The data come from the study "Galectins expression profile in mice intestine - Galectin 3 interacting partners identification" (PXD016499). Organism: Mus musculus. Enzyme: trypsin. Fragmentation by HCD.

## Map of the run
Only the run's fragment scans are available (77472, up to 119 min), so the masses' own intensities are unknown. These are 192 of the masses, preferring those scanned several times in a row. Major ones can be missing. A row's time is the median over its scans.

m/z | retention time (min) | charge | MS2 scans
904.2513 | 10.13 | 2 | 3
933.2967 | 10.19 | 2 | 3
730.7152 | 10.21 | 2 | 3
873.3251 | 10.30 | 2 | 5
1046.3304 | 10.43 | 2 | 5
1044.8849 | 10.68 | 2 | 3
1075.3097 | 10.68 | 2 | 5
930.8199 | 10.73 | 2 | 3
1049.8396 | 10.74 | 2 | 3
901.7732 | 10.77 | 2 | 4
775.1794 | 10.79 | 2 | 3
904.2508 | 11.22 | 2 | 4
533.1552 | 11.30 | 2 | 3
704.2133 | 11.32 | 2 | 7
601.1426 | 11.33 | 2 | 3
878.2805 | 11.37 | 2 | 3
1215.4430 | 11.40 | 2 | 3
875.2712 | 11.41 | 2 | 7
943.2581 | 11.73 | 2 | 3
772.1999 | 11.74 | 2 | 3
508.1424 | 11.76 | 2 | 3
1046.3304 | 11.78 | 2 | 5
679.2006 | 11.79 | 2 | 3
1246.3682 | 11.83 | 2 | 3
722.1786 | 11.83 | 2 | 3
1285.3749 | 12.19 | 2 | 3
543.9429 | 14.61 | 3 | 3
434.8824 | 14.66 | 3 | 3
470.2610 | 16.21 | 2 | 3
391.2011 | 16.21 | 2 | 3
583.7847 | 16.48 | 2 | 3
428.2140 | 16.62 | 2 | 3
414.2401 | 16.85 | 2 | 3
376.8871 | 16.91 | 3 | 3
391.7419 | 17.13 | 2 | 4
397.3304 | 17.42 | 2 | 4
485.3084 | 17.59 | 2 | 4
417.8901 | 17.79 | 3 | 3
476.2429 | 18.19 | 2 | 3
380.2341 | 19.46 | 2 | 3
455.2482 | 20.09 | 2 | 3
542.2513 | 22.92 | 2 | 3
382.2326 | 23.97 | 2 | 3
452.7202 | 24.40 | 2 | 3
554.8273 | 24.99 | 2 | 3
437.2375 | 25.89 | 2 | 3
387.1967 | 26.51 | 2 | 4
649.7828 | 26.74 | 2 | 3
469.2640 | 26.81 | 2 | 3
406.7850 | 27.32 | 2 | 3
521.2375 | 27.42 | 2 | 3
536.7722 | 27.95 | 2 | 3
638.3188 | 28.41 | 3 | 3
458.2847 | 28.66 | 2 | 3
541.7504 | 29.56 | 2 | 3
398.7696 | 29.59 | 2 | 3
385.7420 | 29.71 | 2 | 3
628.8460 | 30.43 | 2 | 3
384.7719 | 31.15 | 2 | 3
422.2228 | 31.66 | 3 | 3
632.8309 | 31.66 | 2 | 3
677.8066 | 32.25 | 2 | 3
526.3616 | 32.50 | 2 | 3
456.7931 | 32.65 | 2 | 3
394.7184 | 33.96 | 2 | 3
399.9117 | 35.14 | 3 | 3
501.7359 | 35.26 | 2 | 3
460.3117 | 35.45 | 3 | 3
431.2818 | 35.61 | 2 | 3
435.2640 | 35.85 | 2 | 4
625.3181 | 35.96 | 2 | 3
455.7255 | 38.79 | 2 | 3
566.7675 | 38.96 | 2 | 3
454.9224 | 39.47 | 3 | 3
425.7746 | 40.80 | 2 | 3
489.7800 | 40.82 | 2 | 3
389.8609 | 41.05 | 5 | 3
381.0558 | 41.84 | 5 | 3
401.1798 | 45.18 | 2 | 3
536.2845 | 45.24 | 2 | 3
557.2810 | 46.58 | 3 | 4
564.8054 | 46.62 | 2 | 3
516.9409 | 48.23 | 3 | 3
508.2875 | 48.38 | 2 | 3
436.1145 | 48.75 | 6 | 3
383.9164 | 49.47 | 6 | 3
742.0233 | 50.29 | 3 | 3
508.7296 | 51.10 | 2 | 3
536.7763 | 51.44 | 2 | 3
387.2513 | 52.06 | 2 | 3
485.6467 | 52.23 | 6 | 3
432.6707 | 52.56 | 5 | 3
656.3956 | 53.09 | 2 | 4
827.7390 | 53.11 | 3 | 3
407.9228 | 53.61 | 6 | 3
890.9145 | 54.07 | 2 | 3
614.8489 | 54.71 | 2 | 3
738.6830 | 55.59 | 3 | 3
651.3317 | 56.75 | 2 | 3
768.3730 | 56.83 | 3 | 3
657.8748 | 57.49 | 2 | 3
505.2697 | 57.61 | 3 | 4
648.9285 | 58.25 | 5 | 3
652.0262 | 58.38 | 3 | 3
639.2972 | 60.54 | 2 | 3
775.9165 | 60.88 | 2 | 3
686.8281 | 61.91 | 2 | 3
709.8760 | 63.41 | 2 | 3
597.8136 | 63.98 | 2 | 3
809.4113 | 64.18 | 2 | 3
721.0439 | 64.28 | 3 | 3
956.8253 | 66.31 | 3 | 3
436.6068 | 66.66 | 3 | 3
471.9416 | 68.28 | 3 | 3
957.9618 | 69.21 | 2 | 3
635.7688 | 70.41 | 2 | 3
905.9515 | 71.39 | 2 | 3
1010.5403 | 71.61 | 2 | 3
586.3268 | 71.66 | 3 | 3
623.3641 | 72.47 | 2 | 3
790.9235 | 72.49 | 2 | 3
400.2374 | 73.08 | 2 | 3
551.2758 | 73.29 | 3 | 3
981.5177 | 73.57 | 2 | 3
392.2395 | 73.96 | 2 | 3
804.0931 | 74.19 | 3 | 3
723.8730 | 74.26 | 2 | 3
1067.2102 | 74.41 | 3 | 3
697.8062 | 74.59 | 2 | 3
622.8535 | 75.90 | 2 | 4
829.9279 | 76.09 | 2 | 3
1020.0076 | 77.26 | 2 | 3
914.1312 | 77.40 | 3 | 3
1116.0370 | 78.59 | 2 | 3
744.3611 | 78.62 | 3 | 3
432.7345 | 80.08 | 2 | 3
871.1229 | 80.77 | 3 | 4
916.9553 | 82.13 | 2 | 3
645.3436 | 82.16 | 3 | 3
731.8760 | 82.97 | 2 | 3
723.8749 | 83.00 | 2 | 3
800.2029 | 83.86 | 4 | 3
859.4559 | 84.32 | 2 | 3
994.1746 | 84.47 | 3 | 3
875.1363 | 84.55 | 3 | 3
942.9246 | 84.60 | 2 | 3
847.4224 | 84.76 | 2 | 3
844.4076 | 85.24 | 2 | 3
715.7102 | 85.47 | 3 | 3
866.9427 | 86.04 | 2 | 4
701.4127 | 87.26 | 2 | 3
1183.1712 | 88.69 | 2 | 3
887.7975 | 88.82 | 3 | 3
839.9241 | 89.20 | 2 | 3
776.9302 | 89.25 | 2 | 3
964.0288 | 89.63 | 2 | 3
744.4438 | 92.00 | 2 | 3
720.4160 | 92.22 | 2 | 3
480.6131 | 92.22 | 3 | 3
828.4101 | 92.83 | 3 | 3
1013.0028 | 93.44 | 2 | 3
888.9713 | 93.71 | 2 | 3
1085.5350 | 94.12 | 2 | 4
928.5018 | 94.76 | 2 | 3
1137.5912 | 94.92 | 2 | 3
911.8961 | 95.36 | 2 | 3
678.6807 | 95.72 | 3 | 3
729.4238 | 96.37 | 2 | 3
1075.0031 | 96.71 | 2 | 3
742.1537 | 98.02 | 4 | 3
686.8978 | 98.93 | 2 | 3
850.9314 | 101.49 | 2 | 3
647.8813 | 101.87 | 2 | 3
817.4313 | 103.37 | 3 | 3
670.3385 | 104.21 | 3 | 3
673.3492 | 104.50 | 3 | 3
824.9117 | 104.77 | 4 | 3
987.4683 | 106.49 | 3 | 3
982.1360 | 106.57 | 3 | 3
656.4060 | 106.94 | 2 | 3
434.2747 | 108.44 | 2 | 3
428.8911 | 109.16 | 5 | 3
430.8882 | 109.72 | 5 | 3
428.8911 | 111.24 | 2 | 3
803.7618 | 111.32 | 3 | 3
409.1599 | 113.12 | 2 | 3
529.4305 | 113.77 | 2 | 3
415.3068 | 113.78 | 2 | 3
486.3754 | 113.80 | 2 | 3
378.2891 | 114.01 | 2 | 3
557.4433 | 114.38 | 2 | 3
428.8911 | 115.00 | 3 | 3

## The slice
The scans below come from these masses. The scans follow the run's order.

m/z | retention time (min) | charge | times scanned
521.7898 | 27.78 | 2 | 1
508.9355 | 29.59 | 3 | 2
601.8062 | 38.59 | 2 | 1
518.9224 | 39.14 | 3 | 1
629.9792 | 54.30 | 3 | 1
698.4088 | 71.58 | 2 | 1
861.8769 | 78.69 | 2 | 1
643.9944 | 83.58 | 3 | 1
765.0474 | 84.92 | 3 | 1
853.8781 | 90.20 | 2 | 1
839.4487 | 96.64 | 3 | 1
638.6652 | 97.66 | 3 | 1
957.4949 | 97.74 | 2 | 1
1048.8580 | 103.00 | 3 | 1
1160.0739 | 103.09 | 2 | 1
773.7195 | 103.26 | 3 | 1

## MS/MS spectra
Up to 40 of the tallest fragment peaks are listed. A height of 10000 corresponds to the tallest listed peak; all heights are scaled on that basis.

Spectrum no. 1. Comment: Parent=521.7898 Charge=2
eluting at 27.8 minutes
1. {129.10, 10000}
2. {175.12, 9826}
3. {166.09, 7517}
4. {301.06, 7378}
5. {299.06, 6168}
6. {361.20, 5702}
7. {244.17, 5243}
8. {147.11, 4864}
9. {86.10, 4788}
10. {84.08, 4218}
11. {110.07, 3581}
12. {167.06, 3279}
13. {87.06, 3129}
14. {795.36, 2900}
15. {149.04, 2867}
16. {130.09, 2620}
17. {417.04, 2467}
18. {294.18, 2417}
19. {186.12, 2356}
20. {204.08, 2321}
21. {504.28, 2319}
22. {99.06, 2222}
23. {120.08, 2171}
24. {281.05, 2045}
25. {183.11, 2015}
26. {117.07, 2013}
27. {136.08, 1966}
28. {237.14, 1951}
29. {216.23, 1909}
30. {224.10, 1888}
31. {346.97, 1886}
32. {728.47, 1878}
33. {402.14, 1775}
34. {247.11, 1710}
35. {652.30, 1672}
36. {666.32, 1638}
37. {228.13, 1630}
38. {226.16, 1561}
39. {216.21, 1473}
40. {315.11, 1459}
Interpreted peaks: 147.11 -> y1 +K, 244.17 -> y2 +P, 728.47 -> y7, 315.11 -> b2 +(+26.02)-C(+57.02)Q, 402.14 -> b3 +S, 129.10 -> y1-H2O, 130.09 -> y1-NH3, 226.16 -> y2-H2O, 84.08 -> imm K-NH3, 86.10 -> imm L/I
Candidates:
- (+26.02)-C(+57.02)QSLVGKPK (0.85)

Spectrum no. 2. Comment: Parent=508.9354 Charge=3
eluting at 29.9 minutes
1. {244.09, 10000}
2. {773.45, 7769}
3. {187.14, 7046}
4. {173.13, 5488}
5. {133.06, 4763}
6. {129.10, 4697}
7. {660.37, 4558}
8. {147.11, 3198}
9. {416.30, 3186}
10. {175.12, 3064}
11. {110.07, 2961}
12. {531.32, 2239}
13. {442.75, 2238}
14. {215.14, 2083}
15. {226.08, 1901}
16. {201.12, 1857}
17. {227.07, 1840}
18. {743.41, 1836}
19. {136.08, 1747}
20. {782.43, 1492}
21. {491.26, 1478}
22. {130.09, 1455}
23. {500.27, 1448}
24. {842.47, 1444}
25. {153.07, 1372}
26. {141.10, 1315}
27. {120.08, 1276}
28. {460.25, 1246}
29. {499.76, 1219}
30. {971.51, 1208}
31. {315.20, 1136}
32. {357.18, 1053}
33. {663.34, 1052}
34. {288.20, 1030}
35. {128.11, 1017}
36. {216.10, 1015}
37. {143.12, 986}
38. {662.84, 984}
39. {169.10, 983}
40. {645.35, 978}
Interpreted peaks: 175.12 -> y1 +R, 782.43 -> y7, 460.25 -> y8++ +H, 662.84 -> y11++ +EYL, 201.12 -> b2 +TV, 173.13 -> a2, 110.07 -> imm H, 136.08 -> imm Y, 663.34 -> y11++ iso1
Candidates:
- TVEYLHSQGVVHR (0.90)

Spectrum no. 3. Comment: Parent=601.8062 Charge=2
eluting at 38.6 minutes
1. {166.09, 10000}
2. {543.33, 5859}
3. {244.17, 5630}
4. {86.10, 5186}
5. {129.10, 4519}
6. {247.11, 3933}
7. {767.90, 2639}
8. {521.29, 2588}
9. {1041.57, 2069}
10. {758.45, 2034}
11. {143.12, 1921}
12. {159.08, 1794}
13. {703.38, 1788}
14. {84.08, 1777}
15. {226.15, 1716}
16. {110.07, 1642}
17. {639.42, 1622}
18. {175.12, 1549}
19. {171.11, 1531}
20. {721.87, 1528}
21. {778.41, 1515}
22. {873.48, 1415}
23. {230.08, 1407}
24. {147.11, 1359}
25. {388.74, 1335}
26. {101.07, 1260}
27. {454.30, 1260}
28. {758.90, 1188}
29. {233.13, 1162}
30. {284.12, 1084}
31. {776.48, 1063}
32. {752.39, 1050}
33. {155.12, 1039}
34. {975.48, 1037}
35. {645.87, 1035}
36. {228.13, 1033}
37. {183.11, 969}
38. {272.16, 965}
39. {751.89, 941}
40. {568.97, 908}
Interpreted peaks: 147.11 -> y1 +K, 975.48 -> y8, 228.13 -> b2 +VQ, 129.10 -> y1-H2O, 84.08 -> imm K-NH3, 86.10 -> imm L/I, 101.07 -> imm Q
Candidates:
- VQSYYSNLTK (0.60)
Probable second peptide in the scan: VM(+15.99)LGETNPADSKPGTIR (3+, m/z 601.31): 175.12 -> y1, 247.11 -> b2, 543.33 -> y5, 758.45 -> y7, 873.48 -> y8, 1041.57 -> y10

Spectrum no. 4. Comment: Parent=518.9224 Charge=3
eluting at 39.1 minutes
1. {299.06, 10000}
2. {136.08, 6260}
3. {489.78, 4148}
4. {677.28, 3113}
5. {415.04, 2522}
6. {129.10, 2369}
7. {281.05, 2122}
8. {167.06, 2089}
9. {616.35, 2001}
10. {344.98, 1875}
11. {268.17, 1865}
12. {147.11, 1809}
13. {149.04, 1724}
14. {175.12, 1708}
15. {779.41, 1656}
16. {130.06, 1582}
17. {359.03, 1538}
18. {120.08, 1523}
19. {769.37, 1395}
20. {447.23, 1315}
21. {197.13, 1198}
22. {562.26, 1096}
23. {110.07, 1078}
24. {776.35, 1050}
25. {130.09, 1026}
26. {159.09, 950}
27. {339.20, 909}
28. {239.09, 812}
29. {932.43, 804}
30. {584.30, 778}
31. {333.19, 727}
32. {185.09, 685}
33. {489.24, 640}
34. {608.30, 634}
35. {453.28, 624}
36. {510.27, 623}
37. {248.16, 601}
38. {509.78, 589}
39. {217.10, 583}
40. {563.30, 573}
Interpreted peaks: 175.12 -> y1 +R, 333.19 -> y3 +GT, 447.23 -> y4 +N, 562.26 -> y5 +D, 677.28 -> y6 +D, 776.35 -> y7 +V, 453.28 -> b5, 616.35 -> b6 +Y, 779.41 -> b7 +Y, 268.17 -> internal-PGL, 136.08 -> imm Y
Candidates:
- KGPGLYYVDDNGTR (0.99)

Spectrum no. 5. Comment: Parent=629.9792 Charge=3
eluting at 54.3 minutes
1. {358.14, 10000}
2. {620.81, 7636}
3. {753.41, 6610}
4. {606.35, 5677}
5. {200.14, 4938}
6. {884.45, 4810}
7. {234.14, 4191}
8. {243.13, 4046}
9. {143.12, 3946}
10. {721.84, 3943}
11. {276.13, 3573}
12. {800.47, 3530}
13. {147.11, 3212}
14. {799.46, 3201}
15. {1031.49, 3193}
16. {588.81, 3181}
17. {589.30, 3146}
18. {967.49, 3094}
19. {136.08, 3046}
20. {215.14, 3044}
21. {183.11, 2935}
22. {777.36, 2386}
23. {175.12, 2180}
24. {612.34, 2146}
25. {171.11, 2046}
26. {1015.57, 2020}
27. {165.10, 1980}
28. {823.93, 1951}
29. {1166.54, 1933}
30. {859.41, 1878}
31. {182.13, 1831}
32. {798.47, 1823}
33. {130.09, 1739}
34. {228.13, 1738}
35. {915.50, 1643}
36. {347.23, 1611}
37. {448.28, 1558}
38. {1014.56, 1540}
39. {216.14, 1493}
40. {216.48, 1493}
Interpreted peaks: 147.11 -> y1 +K, 1166.54 -> y9, 721.84 -> y11++ +YI, 859.41 -> y13++ +FQ, 171.11 -> b2 +AV, 130.09 -> y1-NH3, 777.36 -> y12-NH3++, 143.12 -> a2, 136.08 -> imm Y
Candidates:
- AVFQYIDENQDRYVK (0.90)
Probable second peptide in the scan: QVM(+15.99)MFSATLSK (2+, m/z 629.81): 228.13 -> b2, 234.14 -> y2, 347.23 -> y3, 448.28 -> y4, 606.35 -> y6, 753.41 -> y7, 884.45 -> y8, 1031.49 -> y9

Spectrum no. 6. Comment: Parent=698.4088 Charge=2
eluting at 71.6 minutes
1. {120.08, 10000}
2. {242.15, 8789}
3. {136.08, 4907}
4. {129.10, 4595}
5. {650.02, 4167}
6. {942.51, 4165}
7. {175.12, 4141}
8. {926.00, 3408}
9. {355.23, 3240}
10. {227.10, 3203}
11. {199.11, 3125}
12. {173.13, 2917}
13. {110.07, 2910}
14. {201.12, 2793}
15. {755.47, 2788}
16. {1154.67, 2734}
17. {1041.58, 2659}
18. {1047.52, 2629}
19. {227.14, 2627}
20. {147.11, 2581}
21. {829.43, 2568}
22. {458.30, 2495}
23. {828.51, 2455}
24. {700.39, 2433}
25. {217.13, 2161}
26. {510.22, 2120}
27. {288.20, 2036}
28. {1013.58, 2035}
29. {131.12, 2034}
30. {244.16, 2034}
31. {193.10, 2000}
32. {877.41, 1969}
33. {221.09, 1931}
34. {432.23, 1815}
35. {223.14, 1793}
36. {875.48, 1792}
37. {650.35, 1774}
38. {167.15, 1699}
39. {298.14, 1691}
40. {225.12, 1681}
Interpreted peaks: 175.12 -> y1 +R, 700.39 -> y5, 829.43 -> y6 +E, 942.51 -> y7 +L, 1041.58 -> y8 +V, 1154.67 -> y9 +L, 242.15 -> b2 +LQ, 355.23 -> b3 +L, 225.12 -> b2-NH3, 110.07 -> imm H, 120.08 -> imm F
Candidates:
- LQLVLEHFLQR (0.99)

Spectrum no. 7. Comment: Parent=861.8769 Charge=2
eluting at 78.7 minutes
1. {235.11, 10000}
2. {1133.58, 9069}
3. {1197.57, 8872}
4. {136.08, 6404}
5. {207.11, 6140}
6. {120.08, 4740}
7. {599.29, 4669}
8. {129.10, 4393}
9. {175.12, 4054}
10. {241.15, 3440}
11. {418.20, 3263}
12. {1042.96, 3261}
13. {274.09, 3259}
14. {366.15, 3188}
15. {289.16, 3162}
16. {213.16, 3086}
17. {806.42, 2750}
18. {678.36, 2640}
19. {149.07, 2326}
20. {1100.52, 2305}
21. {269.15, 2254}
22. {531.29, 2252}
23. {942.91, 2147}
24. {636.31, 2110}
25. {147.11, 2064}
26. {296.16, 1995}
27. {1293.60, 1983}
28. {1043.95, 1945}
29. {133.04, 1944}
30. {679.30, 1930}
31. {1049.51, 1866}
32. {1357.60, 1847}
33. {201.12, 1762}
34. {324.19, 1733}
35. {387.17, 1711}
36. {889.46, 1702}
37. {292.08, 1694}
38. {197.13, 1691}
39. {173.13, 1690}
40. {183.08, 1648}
Interpreted peaks: 175.12 -> y1 +R, 289.16 -> y3 +GG, 418.20 -> y4 +E, 531.29 -> y5 +I, 678.36 -> y6 +F, 806.42 -> y7 +Q, 1100.52 -> y9 +FM(+15.99), 1197.57 -> y10 +P, 599.29 -> y10++, 1357.60 -> y11 +C(+57.02), 679.30 -> y11++, 235.11 -> b2 +AY, 366.15 -> b3 +M, 1133.58 -> y10-CH4SO, 1293.60 -> y11-CH4SO, 207.11 -> a2, 292.08 -> internal-MC(+57.02), 120.08 -> imm F, 133.04 -> imm C(cam), 136.08 -> imm Y
Candidates:
- AYMC(+57.02)PFM(+15.99)QFIEGGR (0.99)

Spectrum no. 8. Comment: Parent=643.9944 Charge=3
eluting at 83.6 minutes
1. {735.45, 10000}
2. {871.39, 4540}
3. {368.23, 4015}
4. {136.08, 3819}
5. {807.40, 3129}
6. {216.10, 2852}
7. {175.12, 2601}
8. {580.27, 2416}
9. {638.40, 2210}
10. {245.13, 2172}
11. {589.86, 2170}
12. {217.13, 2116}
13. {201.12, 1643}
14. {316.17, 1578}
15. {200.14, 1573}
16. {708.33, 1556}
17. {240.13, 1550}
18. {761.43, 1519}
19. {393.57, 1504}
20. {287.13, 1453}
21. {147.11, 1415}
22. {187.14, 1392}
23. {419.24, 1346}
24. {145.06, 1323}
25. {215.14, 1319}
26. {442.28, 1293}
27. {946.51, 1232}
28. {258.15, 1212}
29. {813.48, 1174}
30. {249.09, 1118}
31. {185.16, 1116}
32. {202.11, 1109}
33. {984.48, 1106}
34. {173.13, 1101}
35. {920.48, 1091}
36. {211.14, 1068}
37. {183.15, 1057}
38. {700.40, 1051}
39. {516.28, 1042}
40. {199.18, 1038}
Interpreted peaks: 147.11 -> y1 +K, 580.27 -> y5, 708.33 -> y6 +Q, 871.39 -> y7 +Y, 984.48 -> y8 +I, 145.06 -> b2 +SG, 216.10 -> b3 +A, 287.13 -> b4 +A, 258.15 -> y2-NH3, 516.28 -> y5-CH4SO, 807.40 -> y7-CH4SO, 920.48 -> y8-CH4SO, 136.08 -> imm Y
Candidates:
- SGAALTLANFIYQSM(+15.99)AQK (0.90)

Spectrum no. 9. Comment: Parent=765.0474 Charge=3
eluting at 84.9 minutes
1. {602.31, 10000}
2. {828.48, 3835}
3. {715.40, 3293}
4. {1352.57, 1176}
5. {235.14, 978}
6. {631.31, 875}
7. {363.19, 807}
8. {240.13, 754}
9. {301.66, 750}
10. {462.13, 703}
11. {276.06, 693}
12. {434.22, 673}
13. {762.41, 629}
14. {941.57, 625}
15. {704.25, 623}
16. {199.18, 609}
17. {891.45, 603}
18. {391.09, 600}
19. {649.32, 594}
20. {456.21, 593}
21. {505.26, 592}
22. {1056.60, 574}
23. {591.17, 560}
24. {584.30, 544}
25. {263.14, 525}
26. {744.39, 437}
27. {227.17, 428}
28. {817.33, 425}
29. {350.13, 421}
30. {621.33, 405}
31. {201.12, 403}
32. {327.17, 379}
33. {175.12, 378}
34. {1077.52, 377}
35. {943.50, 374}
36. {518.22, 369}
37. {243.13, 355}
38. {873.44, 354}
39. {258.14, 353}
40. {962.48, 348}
Interpreted peaks: 363.19 -> y3 +SEK, 434.22 -> y4 +A, 505.26 -> y5 +A, 602.31 -> y6 +P, 301.66 -> y6++, 715.40 -> y7 +I, 828.48 -> y8 +L, 941.57 -> y9 +I, 1056.60 -> y10 +D, 263.14 -> b2 +VY, 649.32 -> b6, 762.41 -> b7 +L, 891.45 -> b8 +E, 962.48 -> b9 +A, 1077.52 -> b10 +D, 1352.57 -> b12 +C(+57.02)D, 258.14 -> y2-H2O, 584.30 -> y6-H2O, 518.22 -> b5-H2O, 631.31 -> b6-H2O, 744.39 -> b7-H2O, 873.44 -> b8-H2O, 235.14 -> a2, 621.33 -> a6, 199.18 -> internal-IL-CO, 201.12 -> internal-SI, 227.17 -> internal-IL, 240.13 -> internal-PAA, 243.13 -> internal-LE, 276.06 -> internal-DC(+57.02), 327.17 -> internal-PAAS, 350.13 -> internal-YEG, 391.09 -> internal-DC(+57.02)D, 456.21 -> internal-PAASE, 462.13 -> internal-ADC(+57.02)D
Candidates:
- VYEGSILEADC(+57.02)DILIPAASEK (0.99)

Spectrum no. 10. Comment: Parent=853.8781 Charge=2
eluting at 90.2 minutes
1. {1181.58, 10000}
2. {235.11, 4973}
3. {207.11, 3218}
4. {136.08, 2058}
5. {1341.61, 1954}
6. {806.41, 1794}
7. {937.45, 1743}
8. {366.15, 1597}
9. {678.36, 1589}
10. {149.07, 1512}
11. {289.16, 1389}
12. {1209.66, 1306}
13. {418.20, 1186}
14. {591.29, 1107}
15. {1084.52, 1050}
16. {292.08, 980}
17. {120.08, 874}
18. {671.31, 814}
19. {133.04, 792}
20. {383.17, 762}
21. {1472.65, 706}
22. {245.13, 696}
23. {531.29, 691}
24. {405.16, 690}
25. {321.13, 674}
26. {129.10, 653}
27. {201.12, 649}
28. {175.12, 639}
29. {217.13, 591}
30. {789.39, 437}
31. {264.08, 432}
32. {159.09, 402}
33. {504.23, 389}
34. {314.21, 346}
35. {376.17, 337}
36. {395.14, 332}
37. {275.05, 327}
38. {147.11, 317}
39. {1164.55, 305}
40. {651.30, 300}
Relative to scan 7, the neutral mass is about 16.00 Da lighter. The peaks in common include scan 7's b2, b3, y1, y3, y4, y5, y6 and y7. Shifted by that mass, divided by the ion's charge: that scan's y9 to 1084.52, y10 to 1181.58, y10++ to 591.29, y11 to 1341.61, y11++ to 671.31.
Interpreted peaks: 175.12 -> y1 +R, 289.16 -> y3 +GG, 418.20 -> y4 +E, 531.29 -> y5 +I, 678.36 -> y6 +F, 806.41 -> y7 +Q, 937.45 -> y8 +M, 1084.52 -> y9 +F, 1181.58 -> y10 +P, 591.29 -> y10++, 1341.61 -> y11 +C(+57.02), 671.31 -> y11++, 1472.65 -> y12 +M, 235.11 -> b2 +AY, 366.15 -> b3 +M, 789.39 -> y7-NH3, 1164.55 -> y10-NH3, 207.11 -> a2, 217.13 -> internal-PF-CO, 245.13 -> internal-PF, 264.08 -> internal-MC(+57.02)-CO, 292.08 -> internal-MC(+57.02), 376.17 -> internal-PFM, 405.16 -> internal-C(+57.02)PF, 504.23 -> internal-PFMQ, 651.30 -> internal-PFMQF, 120.08 -> imm F, 133.04 -> imm C(cam), 136.08 -> imm Y
Candidates:
- AYMC(+57.02)PFMQFIEGGR (0.99)

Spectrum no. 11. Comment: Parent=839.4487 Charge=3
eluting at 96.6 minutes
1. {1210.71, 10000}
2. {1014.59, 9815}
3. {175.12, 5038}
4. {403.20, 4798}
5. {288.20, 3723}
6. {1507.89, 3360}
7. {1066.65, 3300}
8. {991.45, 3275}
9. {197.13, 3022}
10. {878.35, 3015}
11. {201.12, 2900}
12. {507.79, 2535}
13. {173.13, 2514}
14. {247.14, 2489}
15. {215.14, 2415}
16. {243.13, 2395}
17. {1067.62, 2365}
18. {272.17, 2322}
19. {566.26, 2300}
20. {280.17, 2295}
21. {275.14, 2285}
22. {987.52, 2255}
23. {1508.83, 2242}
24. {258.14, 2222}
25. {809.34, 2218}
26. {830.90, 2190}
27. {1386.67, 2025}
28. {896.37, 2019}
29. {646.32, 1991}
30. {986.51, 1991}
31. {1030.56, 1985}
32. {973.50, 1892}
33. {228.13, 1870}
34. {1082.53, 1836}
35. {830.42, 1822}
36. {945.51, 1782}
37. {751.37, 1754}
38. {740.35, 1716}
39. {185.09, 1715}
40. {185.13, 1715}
Interpreted peaks: 1014.59 -> y9, 507.79 -> y9++, 1210.71 -> y11 +PV, 1507.89 -> y14 +PSL, 275.14 -> b2 +(+26.02)-TF, 403.20 -> b3 +Q, 566.26 -> b4 +Y, 809.34 -> b6 +QD, 896.37 -> b7 +S, 878.35 -> b7-H2O, 991.45 -> b8-H2O, 1386.67 -> b12-NH3, 247.14 -> a2, 173.13 -> internal-SL-CO, 185.09 -> internal-PS, 185.13 -> internal-AL, 197.13 -> internal-PV, 201.12 -> internal-SL, 215.14 -> internal-LE-CO, 243.13 -> internal-LE
Candidates:
- (+26.02)-TFQYQDSLPSLPVPALEESLKK (0.40)

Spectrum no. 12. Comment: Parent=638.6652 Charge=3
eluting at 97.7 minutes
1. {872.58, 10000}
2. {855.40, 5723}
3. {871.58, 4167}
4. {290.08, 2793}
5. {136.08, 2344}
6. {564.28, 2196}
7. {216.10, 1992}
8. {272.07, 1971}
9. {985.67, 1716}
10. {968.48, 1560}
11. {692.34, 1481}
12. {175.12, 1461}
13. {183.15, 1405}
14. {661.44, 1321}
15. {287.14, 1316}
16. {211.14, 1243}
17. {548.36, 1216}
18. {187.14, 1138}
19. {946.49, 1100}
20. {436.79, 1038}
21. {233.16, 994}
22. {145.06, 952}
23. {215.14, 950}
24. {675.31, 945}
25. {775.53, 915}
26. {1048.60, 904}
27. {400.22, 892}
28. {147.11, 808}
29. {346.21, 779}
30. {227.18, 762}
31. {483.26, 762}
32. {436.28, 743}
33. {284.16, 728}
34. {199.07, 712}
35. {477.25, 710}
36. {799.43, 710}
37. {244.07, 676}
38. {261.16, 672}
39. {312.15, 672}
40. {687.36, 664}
Relative to scan 8, the neutral mass is about 15.99 Da lighter. Recurring here: scan 8's b2, b3, b4 and y1. Moved by the same mass: that scan's y5 to 564.28, y6 to 692.34, y7 to 855.40, y8 to 968.48.
Interpreted peaks: 147.11 -> y1 +K, 346.21 -> y3 +AQ, 477.25 -> y4 +M, 564.28 -> y5 +S, 692.34 -> y6 +Q, 855.40 -> y7 +Y, 968.48 -> y8 +I, 145.06 -> b2 +SG, 216.10 -> b3 +A, 287.14 -> b4 +A, 400.22 -> b5 +L, 799.43 -> b9, 946.49 -> b10 +F, 675.31 -> y6-NH3, 483.26 -> b6-H2O, 136.08 -> imm Y
Candidates:
- SGAALTLANFIYQSMAQK (0.99)

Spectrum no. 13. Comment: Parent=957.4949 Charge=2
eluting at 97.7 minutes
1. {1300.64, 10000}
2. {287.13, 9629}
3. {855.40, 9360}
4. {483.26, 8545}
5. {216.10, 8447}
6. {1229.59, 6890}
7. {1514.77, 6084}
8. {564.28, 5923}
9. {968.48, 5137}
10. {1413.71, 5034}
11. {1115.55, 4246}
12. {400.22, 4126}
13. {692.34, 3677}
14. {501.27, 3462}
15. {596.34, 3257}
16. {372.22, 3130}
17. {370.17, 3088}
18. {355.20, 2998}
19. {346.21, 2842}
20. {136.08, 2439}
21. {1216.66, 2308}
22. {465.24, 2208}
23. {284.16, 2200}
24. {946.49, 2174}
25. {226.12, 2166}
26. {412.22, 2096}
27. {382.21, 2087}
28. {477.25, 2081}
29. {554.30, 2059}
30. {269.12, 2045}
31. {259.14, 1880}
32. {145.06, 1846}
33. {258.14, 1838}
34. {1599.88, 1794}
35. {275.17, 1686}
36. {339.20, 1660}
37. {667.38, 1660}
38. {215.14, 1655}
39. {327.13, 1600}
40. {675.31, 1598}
Same neutral mass as scan 12, at another charge and at about the same time. Recurring here: scan 12's b5, b10, y3, y4, y5, y6, y7 and y8.
Interpreted peaks: 275.17 -> y2 +QK, 346.21 -> y3 +A, 477.25 -> y4 +M, 564.28 -> y5 +S, 692.34 -> y6 +Q, 855.40 -> y7 +Y, 968.48 -> y8 +I, 1115.55 -> y9 +F, 1229.59 -> y10 +N, 1300.64 -> y11 +A, 1413.71 -> y12 +L, 1514.77 -> y13 +T, 145.06 -> b2 +SG, 216.10 -> b3 +A, 287.13 -> b4 +A, 400.22 -> b5 +L, 501.27 -> b6 +T, 946.49 -> b10, 258.14 -> y2-NH3, 675.31 -> y6-NH3, 269.12 -> b4-H2O, 382.21 -> b5-H2O, 483.26 -> b6-H2O, 596.34 -> b7-H2O, 667.38 -> b8-H2O, 259.14 -> a4, 372.22 -> a5, 215.14 -> internal-LT, 136.08 -> imm Y
Candidates:
- SGAALTLANFIYQSMAQK (0.99)

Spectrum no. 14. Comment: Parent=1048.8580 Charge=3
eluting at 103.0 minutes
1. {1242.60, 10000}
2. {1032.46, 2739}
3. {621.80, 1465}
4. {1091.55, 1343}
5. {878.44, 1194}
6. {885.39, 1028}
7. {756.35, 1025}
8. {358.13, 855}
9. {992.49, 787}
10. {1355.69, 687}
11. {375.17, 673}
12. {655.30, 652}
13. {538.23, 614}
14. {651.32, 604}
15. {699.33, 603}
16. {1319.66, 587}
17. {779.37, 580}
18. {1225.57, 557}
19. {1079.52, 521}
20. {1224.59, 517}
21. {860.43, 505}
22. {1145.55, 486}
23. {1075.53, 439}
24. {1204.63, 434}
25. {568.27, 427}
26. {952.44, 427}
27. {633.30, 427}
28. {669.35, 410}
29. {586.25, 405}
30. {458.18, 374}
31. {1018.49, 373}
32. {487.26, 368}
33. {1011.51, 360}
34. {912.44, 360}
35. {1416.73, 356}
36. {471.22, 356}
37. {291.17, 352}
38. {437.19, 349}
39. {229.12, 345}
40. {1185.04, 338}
Interpreted peaks: 291.17 -> y3 +GSK, 568.27 -> y5 +NY, 655.30 -> y6 +S, 756.35 -> y7 +T, 885.39 -> y8 +E, 1032.46 -> y9 +F, 1145.55 -> y10 +I, 1242.60 -> y11 +P, 621.80 -> y11++, 1355.69 -> y12 +I, 375.17 -> b3 +TLC(+57.02), 538.23 -> b4 +Y, 651.32 -> b5 +I, 779.37 -> b6 +Q, 878.44 -> b7 +V, 992.49 -> b8 +N, 1091.55 -> b9 +V, 1204.63 -> b10 +I, 1319.66 -> b11 +D, 1224.59 -> y11-H2O, 1225.57 -> y11-NH3, 1018.49 -> y18-H2O++, 633.30 -> b5-H2O, 860.43 -> b7-H2O, 229.12 -> internal-ID, 358.13 -> internal-NDQ, 437.19 -> internal-LC(+57.02)Y, 471.22 -> internal-INDQ, 487.26 -> internal-PIFE
Candidates:
- TLC(+57.02)YIQVNVIDINDQIPIFETSNYGSK (0.99)

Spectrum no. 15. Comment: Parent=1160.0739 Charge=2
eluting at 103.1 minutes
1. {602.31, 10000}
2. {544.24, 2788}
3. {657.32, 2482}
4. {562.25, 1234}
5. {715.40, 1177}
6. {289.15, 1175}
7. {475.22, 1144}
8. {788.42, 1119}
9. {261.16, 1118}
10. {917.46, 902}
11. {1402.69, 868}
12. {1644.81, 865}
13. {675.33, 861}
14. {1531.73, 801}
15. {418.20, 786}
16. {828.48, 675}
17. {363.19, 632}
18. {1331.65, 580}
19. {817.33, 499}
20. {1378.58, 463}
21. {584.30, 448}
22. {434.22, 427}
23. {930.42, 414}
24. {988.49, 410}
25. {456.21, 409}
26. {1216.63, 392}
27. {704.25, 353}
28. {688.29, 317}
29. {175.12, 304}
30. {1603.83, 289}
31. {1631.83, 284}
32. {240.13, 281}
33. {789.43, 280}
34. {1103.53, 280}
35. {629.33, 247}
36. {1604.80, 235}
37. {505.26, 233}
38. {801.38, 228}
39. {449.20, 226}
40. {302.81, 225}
Compared with scan 9, the neutral mass is about 26.01 Da heavier. The peaks in common include scan 9's y3, y4, y5, y6, y7 and y8. Shifted by that mass: that scan's b2 to 289.15, b6 to 675.33, b7 to 788.42, b8 to 917.46, b9 to 988.49.
Interpreted peaks: 363.19 -> y3 +SEK, 434.22 -> y4 +A, 505.26 -> y5 +A, 602.31 -> y6 +P, 715.40 -> y7 +I, 828.48 -> y8 +L, 1216.63 -> y11 +C(+57.02)DI, 1331.65 -> y12 +D, 1402.69 -> y13 +A, 1531.73 -> y14 +E, 1644.81 -> y15 +L, 289.15 -> b2 +(+26.02)-VY, 418.20 -> b3 +E, 475.22 -> b4 +G, 562.25 -> b5 +S, 675.33 -> b6 +I, 788.42 -> b7 +L, 917.46 -> b8 +E, 988.49 -> b9 +A, 1103.53 -> b10 +D, 1378.58 -> b12 +C(+57.02)D, 584.30 -> y6-H2O, 544.24 -> b5-H2O, 657.32 -> b6-H2O, 261.16 -> a2, 240.13 -> internal-PAA, 456.21 -> internal-PAASE
Candidates:
- (+26.02)-VYEGSILEADC(+57.02)DILIPAASEK (0.90)

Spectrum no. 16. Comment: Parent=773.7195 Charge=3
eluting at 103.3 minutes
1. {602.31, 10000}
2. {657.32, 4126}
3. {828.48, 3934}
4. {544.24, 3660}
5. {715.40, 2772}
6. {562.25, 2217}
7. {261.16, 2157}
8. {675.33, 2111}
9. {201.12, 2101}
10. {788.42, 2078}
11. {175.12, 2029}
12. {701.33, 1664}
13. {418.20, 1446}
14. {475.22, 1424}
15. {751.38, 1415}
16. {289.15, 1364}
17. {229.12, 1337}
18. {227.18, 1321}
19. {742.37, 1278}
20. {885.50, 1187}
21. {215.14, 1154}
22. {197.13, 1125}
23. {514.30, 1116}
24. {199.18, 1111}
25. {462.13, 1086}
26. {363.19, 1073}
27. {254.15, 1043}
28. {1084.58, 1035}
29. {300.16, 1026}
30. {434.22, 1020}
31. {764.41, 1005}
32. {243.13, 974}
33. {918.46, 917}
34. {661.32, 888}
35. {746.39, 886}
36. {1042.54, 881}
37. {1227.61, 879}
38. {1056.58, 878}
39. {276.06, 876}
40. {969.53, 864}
Same neutral mass as scan 15, in a different charge state and at about the same time. Recurring here: scan 15's b5, b6, b7, y3, y4, y6, y7 and y8.
Interpreted peaks: 363.19 -> y3 +SEK, 434.22 -> y4 +A, 602.31 -> y6 +PA, 715.40 -> y7 +I, 828.48 -> y8 +L, 289.15 -> b2 +(+26.02)-VY, 418.20 -> b3 +E, 475.22 -> b4 +G, 562.25 -> b5 +S, 675.33 -> b6 +I, 788.42 -> b7 +L, 544.24 -> b5-H2O, 657.32 -> b6-H2O, 261.16 -> a2, 199.18 -> internal-IL-CO, 201.12 -> internal-SI, 215.14 -> internal-LE-CO, 227.18 -> internal-IL, 229.12 -> internal-DI, 243.13 -> internal-LE, 276.06 -> internal-DC(+57.02), 462.13 -> internal-ADC(+57.02)D
Candidates:
- (+26.02)-VYEGSILEADC(+57.02)DILIPAASEK (0.90)

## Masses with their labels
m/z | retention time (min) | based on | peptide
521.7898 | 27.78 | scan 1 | (+26.02)-C(+57.02)QSLVGKPK
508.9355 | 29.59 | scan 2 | TVEYLHSQGVVHR
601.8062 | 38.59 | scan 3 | VQSYYSNLTK (uncertain)
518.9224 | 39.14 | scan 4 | KGPGLYYVDDNGTR
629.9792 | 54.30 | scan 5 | AVFQYIDENQDRYVK
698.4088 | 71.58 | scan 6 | LQLVLEHFLQR
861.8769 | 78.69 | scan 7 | AYMC(+57.02)PFM(+15.99)QFIEGGR
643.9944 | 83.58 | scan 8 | SGAALTLANFIYQSM(+15.99)AQK
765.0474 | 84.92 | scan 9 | VYEGSILEADC(+57.02)DILIPAASEK
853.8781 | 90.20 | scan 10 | AYMC(+57.02)PFMQFIEGGR
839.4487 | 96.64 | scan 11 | (+26.02)-TFQYQDSLPSLPVPALEESLKK (only a guess)
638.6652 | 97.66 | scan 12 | SGAALTLANFIYQSMAQK
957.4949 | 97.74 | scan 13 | SGAALTLANFIYQSMAQK
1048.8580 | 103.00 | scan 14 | TLC(+57.02)YIQVNVIDINDQIPIFETSNYGSK
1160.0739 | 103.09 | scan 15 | (+26.02)-VYEGSILEADC(+57.02)DILIPAASEK
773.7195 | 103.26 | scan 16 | (+26.02)-VYEGSILEADC(+57.02)DILIPAASEK